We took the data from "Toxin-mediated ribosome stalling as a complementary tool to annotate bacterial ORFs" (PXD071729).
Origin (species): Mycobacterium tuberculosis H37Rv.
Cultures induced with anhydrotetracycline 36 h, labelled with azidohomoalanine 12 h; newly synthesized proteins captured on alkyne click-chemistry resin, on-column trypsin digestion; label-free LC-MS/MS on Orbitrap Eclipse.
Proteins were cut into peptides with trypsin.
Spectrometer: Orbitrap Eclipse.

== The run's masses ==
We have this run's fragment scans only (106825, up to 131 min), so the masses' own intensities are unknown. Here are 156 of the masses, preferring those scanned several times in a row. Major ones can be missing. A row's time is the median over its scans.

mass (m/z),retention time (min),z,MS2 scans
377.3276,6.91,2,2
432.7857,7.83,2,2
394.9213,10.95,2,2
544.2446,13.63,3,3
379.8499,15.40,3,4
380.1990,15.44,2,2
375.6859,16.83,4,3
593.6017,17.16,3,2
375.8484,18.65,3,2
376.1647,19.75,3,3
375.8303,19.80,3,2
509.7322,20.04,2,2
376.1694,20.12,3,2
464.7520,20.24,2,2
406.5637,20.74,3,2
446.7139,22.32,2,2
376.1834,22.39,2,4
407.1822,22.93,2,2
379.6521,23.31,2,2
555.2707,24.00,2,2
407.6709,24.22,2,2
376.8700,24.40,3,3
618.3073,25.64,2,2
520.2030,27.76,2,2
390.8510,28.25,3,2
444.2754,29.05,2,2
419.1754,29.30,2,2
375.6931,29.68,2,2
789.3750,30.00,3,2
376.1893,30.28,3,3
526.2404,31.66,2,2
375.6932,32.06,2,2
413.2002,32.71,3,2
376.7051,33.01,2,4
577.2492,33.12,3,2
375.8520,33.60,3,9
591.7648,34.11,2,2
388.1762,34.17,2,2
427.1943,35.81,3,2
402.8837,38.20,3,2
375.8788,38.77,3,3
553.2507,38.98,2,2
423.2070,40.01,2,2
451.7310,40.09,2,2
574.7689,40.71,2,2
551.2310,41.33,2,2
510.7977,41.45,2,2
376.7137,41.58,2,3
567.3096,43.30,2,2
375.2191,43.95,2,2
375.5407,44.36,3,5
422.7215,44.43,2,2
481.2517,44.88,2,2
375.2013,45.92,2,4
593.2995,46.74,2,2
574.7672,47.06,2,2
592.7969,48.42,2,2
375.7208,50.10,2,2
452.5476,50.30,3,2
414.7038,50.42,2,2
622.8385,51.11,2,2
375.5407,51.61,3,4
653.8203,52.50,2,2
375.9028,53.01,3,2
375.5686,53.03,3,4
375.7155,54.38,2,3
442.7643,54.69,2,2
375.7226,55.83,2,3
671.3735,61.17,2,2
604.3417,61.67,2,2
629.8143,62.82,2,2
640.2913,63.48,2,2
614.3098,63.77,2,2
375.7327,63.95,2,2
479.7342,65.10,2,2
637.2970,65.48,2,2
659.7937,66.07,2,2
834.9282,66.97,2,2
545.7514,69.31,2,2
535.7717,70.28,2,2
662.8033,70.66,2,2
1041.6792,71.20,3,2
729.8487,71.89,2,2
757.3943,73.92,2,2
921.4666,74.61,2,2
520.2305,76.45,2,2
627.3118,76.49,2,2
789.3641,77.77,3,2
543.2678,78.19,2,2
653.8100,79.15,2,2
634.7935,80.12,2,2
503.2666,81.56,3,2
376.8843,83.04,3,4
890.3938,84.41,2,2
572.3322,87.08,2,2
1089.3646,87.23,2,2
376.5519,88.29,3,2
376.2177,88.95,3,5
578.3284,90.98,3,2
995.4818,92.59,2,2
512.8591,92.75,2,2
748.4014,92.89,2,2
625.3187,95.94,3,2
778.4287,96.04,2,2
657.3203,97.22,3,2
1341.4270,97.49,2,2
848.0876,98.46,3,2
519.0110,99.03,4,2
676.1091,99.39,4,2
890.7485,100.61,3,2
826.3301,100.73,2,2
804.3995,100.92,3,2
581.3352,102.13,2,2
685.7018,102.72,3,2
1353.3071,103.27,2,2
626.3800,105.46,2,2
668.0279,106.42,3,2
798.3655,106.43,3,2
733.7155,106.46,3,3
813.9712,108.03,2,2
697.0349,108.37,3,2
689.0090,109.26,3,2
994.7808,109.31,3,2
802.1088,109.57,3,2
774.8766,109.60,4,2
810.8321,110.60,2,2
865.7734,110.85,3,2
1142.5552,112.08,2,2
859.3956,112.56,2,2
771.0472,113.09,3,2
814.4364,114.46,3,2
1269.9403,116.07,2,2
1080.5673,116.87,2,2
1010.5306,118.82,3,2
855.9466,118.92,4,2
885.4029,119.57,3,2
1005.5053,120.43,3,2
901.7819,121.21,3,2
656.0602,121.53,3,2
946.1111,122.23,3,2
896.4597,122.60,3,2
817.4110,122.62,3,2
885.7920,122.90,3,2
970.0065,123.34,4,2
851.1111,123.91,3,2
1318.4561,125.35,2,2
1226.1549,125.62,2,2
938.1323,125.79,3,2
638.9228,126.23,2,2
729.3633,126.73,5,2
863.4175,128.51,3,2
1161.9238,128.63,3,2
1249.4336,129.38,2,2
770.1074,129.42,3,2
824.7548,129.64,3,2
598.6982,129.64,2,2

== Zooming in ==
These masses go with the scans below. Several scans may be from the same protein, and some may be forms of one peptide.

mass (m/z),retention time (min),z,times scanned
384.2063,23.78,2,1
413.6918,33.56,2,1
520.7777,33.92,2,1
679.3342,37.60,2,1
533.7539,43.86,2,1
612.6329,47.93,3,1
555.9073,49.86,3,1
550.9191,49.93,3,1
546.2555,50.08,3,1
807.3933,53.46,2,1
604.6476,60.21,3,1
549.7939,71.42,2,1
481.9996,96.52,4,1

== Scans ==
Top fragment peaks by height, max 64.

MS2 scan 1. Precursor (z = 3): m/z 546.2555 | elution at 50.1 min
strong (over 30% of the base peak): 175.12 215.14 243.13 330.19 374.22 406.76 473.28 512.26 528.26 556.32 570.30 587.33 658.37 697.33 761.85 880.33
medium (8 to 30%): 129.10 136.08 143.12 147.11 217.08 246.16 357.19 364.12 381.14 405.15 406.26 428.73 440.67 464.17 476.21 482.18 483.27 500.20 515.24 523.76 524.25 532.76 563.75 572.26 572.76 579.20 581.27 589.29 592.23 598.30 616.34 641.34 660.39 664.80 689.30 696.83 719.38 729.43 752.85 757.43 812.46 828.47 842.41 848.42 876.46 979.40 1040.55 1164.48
Call: IESENPDAVANVQAR plus an aluminium ion in place of three protons (+23.958 Da), site not determined, 90%
Protein: Meromycolate extension acyl carrier protein (acpM, P9WQF3)
Peak annotations: 175.12 is y1; 215.14 is a2; 217.08 is int. ES; 243.13 is b2; 246.16 is y2; 357.19 is y3-NH3; 374.22 is y3; 473.28 is y4; 523.76 is y10-H2O++; 524.25 is y10-NH3++; 532.76 is y10++; 570.30 is y5-NH3; 581.27 is y11-NH3++; 587.33 is y5; 592.23 is int. PD(al)AVAN; 641.34 is y6-NH3; 658.37 is y6; 689.30 is y13-NH3++; 757.43 is y7; 828.47 is y8; 880.33 is b8; 979.40 is b9; 1164.48 is b11

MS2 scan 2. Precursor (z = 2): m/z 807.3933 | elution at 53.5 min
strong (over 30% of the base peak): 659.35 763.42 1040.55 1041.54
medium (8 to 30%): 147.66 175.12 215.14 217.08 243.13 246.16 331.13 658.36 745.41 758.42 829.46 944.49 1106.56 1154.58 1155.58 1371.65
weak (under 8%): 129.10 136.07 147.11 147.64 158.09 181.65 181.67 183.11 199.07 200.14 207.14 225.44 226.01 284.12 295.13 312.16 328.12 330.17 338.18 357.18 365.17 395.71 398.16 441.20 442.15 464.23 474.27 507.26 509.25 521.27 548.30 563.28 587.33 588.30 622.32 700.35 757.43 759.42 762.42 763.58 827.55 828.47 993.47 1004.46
Relative to scan 1, the neutral mass is about 22.97 Da lighter. The peaks in common include that scan's b2, y1 and y2. Moved by the same mass, divided by the ion's charge: that scan's y10++ to 521.27.
Call: IESENPDAVANVQ(deam)AR, 80% / IESENPDAVAN(deam)VQAR, 15%
Protein: Meromycolate extension acyl carrier protein (acpM, P9WQF3)
Peak annotations (top candidate): 158.09 is y1-NH3; 175.12 is y1; 199.07 is int. ES-H2O; 215.14 is a2; 217.08 is int. ES; 243.13 is b2; 246.16 is y2; 284.12 is int. PDA; 312.16 is b3-H2O; 330.17 is b3; 331.13 is int. SEN; 357.18 is int. DAVA; 441.20 is b4-H2O; 464.23 is y9-NH3++; 474.27 is y4; 521.27 is y10++; 588.30 is y5; 659.35 is y6; 758.42 is y7; 829.46 is y8; 944.49 is y9; 1041.54 is y10; 1155.58 is y11; 1371.65 is y13

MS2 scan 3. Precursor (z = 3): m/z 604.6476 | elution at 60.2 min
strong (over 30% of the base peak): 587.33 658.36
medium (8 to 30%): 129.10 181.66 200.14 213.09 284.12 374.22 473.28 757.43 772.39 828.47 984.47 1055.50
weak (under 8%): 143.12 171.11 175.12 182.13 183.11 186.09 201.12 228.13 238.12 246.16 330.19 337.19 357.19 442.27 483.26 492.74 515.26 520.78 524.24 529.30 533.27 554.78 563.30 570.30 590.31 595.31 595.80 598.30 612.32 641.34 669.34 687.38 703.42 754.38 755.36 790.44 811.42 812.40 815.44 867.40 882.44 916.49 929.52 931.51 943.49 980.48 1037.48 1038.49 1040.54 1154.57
Compared with scan 1, the neutral mass is about 175.18 Da heavier. The peaks in common include scan 1's y1, y2, y3, y4, y5, y6, y7 and y8. Shifted by that mass: that scan's b8 to 1055.50 (b10 here), b9 to 1154.57 (b11 here).
Call: AKIESENPDAVANVQAR, 98%
Protein: Meromycolate extension acyl carrier protein (acpM, P9WQF3)
Peak annotations: 143.12 is int. AV-CO; 171.11 is int. AV; 175.12 is y1; 182.13 is b2-H2O; 183.11 is b2-NH3; 186.09 is int. AN; 200.14 is b2; 213.09 is int. PD; 228.13 is int. VQ; 246.16 is y2; 284.12 is int. PDA; 357.19 is y3-NH3; 374.22 is y3; 442.27 is b4; 473.28 is y4; 492.74 is b9++; 520.78 is y10++; 529.30 is b5; 570.30 is y5-NH3; 587.33 is y5; 641.34 is y6-NH3; 658.36 is y6; 754.38 is b7-H2O; 755.36 is b7-NH3; 757.43 is y7; 772.39 is b7; 828.47 is y8; 943.49 is y9; 984.47 is b9; 1037.48 is b10-H2O; 1038.49 is b10-H2O M+1; 1040.54 is y10; 1055.50 is b10; 1154.57 is b11

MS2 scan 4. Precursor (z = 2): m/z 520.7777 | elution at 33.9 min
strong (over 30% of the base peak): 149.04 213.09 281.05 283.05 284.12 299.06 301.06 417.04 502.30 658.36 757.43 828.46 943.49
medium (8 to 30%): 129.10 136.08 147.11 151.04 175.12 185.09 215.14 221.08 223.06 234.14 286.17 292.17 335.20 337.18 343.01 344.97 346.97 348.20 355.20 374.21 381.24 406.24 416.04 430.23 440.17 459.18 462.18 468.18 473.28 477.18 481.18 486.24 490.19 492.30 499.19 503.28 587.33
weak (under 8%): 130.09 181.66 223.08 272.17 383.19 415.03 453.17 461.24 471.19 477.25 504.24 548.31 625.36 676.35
Compared with scan 3, the neutral mass is about 771.38 Da lighter. Shared peaks include that scan's y1, y3, y4, y5, y6, y7, y8 and y9. Moved by the same mass: scan 3's b9 to 213.09 (b2 here), b10 to 284.12 (b3 here), b11 to 383.19 (b4 here).
Call: PDAVANVQAR, 99%
Protein: Meromycolate extension acyl carrier protein (acpM, P9WQF3)
Peak annotations: 175.12 is y1; 185.09 is a2; 213.09 is b2; 284.12 is b3; 355.20 is a4; 374.21 is y3; 383.19 is b4; 473.28 is y4; 587.33 is y5; 658.36 is y6; 757.43 is y7; 828.46 is y8; 943.49 is y9

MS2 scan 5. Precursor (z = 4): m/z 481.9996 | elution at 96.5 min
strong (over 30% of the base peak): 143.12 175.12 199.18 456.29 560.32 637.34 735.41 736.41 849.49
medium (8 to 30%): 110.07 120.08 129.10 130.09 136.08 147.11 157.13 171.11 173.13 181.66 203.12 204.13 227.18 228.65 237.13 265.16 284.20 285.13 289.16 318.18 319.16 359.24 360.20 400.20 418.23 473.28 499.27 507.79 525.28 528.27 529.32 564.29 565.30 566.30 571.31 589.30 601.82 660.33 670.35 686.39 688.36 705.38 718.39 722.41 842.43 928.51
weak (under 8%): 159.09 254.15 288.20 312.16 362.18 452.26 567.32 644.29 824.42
Call: YVHVLADGDIHTSGELAK, 90%
Protein: Uncharacterized oxidoreductase Rv3410c (guaB3, P9WKI5)
Peak annotations: 110.07 is immonium H; 129.10 is y1-H2O; 130.09 is y1-NH3; 136.08 is immonium Y; 147.11 is y1; 400.20 is b3; 499.27 is b4; 564.29 is y11++; 688.36 is y7-NH3; 705.38 is y7; 824.42 is y8-H2O; 842.43 is y8
Likely co-fragmented peptide: ILGIFVDGK (2+, m/z 481.29): 204.13 is y2; 227.18 is b2; 284.20 is b3; 319.16 is y3; 418.23 is y4; 565.30 is y5; 735.41 is y7

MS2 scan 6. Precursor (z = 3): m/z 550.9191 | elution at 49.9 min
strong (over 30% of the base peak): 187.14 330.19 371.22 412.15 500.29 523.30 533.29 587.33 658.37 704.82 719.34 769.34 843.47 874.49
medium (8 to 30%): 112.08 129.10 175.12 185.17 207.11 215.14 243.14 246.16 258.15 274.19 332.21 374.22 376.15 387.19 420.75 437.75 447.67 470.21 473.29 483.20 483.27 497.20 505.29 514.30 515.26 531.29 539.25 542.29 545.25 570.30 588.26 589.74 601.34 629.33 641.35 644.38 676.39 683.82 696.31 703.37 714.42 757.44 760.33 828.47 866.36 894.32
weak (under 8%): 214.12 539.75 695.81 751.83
Compared with scan 1, this peptide measures about 13.99 Da heavier. Recurring here: that scan's y1, y2, y3, y4, y5, y6, y7 and y8. Shifted by that mass, divided by the ion's charge: that scan's b8 to 894.32, y10++ to 539.75.
Call: IESENPDAVANVQAR with a calcium ion in place of two protons (+37.947 Da) (unlocalised), 90%
Protein: Meromycolate extension acyl carrier protein (acpM, P9WQF3)
Peak annotations: 175.12 is y1; 215.14 is a2; 243.14 is b2; 246.16 is y2; 374.22 is y3; 470.21 is y13+++; 473.29 is y4; 539.75 is y10++; 545.25 is parent-NH3+++; 570.30 is y5-NH3; 587.33 is y5; 588.26 is y11-NH3++; 641.35 is y6-NH3; 658.37 is y6; 695.81 is y13-H2O++; 696.31 is y13-NH3++; 704.82 is y13++; 757.44 is y7; 760.33 is y14-H2O++; 769.34 is y14++; 828.47 is y8; 894.32 is b8

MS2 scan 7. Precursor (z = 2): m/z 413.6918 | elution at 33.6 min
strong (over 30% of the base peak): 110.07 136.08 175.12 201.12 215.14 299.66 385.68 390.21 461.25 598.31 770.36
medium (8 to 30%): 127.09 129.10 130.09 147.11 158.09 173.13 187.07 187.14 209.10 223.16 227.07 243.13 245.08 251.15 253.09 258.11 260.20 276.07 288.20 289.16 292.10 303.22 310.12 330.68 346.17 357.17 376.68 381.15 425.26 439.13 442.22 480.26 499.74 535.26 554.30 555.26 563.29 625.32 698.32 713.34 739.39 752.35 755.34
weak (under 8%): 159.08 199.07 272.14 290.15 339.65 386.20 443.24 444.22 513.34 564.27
Call: AGYC(cam)DLK, 90%
Protein: Uncharacterized oxidoreductase Rv3410c (guaB3, P9WKI5)
Peak annotations: 129.10 is y1-H2O; 130.09 is y1-NH3; 136.08 is immonium Y; 147.11 is y1; 260.20 is y2; 535.26 is y4; 698.32 is y5; 755.34 is y6
Likely co-fragmented peptide: LEDIGDHATGGR (3+, m/z 414.20): 175.12 is y1; 243.13 is b2; 289.16 is y3; 390.21 is y4; 461.25 is y5; 598.31 is y6; 713.34 is y7; 770.36 is y8

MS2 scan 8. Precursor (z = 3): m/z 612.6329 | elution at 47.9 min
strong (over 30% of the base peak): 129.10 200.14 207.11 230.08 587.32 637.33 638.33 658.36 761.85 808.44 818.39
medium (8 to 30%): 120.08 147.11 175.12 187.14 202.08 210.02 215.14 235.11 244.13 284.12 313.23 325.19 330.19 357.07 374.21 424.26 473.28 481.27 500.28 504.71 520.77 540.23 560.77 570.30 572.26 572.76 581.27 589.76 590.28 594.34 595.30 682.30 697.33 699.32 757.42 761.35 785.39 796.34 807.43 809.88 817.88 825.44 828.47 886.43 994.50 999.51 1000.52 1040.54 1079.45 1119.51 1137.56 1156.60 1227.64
Compared with scan 3, the neutral mass is about 23.96 Da heavier. The peaks in common include that scan's y3, y4, y5, y6, y7, y8, y10 and y10++. Shifted by that mass, divided by the ion's charge: scan 3's b7 to 796.34, b9++ to 504.71, b10 to 1079.45.
Call: AKIESENPDAVANVQAR with an aluminium ion in place of three protons (+23.958 Da) (unlocalised), 90%
Protein: Meromycolate extension acyl carrier protein (acpM, P9WQF3)
Peak annotations: 175.12 is y1; 200.14 is b2; 284.12 is int. PDA; 313.23 is b3; 374.21 is y3; 473.28 is y4; 504.71 is b9++; 520.77 is y10++; 540.23 is b10++; 570.30 is y5-NH3; 587.32 is y5; 589.76 is b11++; 658.36 is y6; 682.30 is b6; 757.42 is y7; 796.34 is b7; 809.88 is y15-H2O++; 828.47 is y8; 1040.54 is y10; 1079.45 is b10; 1137.56 is y11-NH3

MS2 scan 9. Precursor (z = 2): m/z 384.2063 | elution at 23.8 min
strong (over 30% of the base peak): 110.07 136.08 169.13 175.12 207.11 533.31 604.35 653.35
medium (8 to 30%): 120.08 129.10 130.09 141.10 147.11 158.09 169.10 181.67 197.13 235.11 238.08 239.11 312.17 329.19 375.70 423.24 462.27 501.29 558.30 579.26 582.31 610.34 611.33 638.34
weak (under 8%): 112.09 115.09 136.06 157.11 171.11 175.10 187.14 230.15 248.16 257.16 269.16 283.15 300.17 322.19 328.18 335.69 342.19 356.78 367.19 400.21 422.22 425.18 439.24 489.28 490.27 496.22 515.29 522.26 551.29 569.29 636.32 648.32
Call: YAASTVR, 95%
Protein: Probable conserved integral membrane protein (Rv1216c, O05317)
Peak annotations: 112.09 is immonium R-NH3; 136.08 is immonium Y; 157.11 is y1-H2O; 158.09 is y1-NH3; 175.12 is y1; 207.11 is a2; 235.11 is b2; 257.16 is y2-NH3; 462.27 is y4; 515.29 is y5-H2O; 533.31 is y5; 604.35 is y6

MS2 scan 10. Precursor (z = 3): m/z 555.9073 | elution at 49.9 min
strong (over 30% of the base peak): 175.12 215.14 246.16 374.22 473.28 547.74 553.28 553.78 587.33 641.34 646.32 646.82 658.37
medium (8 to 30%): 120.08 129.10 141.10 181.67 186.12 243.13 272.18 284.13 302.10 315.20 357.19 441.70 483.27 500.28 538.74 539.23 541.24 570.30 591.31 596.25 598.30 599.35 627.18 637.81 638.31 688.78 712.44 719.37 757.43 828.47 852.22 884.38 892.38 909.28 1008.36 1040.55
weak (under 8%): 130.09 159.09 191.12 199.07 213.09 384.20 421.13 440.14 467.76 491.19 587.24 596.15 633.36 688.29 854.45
Compared with scan 6, the neutral mass is about 14.96 Da heavier. The peaks in common include that scan's y1, y2, y3, y4, y5, y6, y7 and y8. Moved by the same mass: that scan's b8 to 909.28.
Call: IESENPDAVANVQAR and an iron(III) ion in place of three protons (+52.911 Da), position not fixed by the fragments, 90%
Protein: Meromycolate extension acyl carrier protein (acpM, P9WQF3)
Peak annotations: 175.12 is y1; 213.09 is int. PD; 215.14 is a2; 243.13 is b2; 246.16 is y2; 284.13 is int. PDA; 357.19 is y3-NH3; 374.22 is y3; 473.28 is y4; 570.30 is y5-NH3; 587.33 is y5; 641.34 is y6-NH3; 658.37 is y6; 757.43 is y7; 828.47 is y8; 909.28 is b8; 1008.36 is b9; 1040.55 is y10

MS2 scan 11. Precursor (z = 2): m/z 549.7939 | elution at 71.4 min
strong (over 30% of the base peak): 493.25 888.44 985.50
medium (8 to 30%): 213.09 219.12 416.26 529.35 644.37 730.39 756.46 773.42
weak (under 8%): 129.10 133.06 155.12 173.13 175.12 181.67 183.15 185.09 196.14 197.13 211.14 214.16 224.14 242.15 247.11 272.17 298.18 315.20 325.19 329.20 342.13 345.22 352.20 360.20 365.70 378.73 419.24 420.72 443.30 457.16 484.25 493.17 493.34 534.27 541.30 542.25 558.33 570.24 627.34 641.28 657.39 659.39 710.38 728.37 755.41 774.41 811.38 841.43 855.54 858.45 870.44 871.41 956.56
Call: IPDEDLAGLR, 99%
Protein: Meromycolate extension acyl carrier protein (acpM, P9WQF3)
Peak annotations: 175.12 is y1; 183.15 is a2; 185.09 is int. PD-CO; 211.14 is b2; 213.09 is int. PD; 242.15 is int. LAG; 298.18 is a3; 342.13 is int. PDE; 345.22 is y3; 416.26 is y4; 457.16 is int. PDED; 484.25 is y9-H2O++; 493.25 is y9++; 529.35 is y5; 542.25 is a5; 570.24 is b5; 641.28 is int. PDEDLA; 644.37 is y6; 755.41 is y7-H2O; 773.42 is y7; 811.38 is b8; 870.44 is y8-H2O; 888.44 is y8; 985.50 is y9
Likely co-fragmented peptide: M(ox)VLTTETVVVDKPAK (3+, m/z 549.64): 247.11 is b2; 315.20 is y3; 360.20 is b3; 443.30 is y4; 558.33 is y5; 657.39 is y6; 756.46 is y7

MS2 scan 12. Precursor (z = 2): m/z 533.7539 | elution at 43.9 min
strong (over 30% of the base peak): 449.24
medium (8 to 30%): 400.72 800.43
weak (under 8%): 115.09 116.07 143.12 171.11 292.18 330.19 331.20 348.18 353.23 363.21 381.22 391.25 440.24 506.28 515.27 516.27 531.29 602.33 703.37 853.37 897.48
Call: C(cam)AITAYPDR, 60%
Protein: Probable membrane bound polyketide synthase Pks6 (pks6, O86335), if the peptide is right
Peak annotations: none made
Likely co-fragmented peptide: VAPPTAAEVGR (2+, m/z 534.30): 171.11 is b2; 531.29 is y5; 602.33 is y6; 703.37 is y7; 800.43 is y8; 897.48 is y9

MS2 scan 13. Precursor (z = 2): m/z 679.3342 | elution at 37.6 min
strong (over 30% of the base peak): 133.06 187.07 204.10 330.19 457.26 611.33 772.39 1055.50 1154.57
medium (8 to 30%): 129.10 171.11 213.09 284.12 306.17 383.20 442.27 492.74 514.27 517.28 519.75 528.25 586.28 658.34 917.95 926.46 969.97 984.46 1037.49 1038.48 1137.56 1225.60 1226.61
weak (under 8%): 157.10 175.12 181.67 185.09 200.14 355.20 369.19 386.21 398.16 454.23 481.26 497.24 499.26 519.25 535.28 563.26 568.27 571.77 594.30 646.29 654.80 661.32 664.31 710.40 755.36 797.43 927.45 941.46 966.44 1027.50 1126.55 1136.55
Against scan 3, this peptide measures about 454.27 Da lighter. The peaks in common include scan 3's b2, b4, b7, b9, b9++, b10 and b11. Shifted by that mass: scan 3's y5 to 133.06 (y1 here), y6 to 204.10 (y2 here), y10 to 586.28 (y6 here).
Call: AKIESENPDAVAN, 99%
Protein: Meromycolate extension acyl carrier protein (acpM, P9WQF3)
Peak annotations: 133.06 is y1; 171.11 is int. AV; 185.09 is int. PD-CO; 187.07 is y2-NH3; 200.14 is b2; 204.10 is y2; 213.09 is int. PD; 284.12 is int. PDA; 398.16 is int. NPDA; 442.27 is b4; 454.23 is int. PDAVA; 492.74 is b9++; 519.25 is b10-H2O++; 519.75 is b10-NH3++; 528.25 is b10++; 568.27 is y6-H2O; 586.28 is y6; 658.34 is b6; 755.36 is b7-NH3; 772.39 is b7; 966.44 is b9-H2O; 984.46 is b9; 1037.49 is b10-H2O; 1038.48 is b10-NH3; 1055.50 is b10; 1136.55 is b11-H2O; 1137.56 is b11-H2O M+1; 1154.57 is b11; 1225.60 is b12; 1226.61 is b12 M+1

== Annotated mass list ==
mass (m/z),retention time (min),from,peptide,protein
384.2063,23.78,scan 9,YAASTVR,Probable conserved integral membrane protein (O05317)
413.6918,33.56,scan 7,AGYC(cam)DLK,guaB3
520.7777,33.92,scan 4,PDAVANVQAR,acpM
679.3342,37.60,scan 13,AKIESENPDAVAN,acpM
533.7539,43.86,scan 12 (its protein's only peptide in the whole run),C(cam)AITAYPDR (uncertain),"pks6, if the peptide is right (rests on one peptide)"
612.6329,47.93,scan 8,"AKIESENPDAVANVQAR and an aluminium ion in place of three protons (+23.958 Da), position not fixed by the fragments",acpM
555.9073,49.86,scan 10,"IESENPDAVANVQAR and an iron(III) ion in place of three protons (+52.911 Da), position not fixed by the fragments",acpM
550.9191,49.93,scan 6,"IESENPDAVANVQAR, carrying a calcium ion in place of two protons (+37.947 Da) at an undetermined site",acpM
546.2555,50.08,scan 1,"IESENPDAVANVQAR plus an aluminium ion in place of three protons (+23.958 Da), site not determined",acpM
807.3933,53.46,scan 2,IESENPDAVANVQ(deam)AR (site uncertain),acpM
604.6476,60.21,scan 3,AKIESENPDAVANVQAR,acpM
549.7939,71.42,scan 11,IPDEDLAGLR,acpM
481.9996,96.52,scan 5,YVHVLADGDIHTSGELAK,guaB3

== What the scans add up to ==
- Scans 1, 2, 3, 4, 6, 8, 10, 11 and 13: 5 peptides of Meromycolate extension acyl carrier protein (acpM, P9WQF3). These scans cover residues 59-68 and 93-109 of its 115 residues.
- Scans 5 and 7: 2 peptides of Uncharacterized oxidoreductase Rv3410c (guaB3, P9WKI5). These scans cover residues 260-277 and 358-364 of its 375 residues.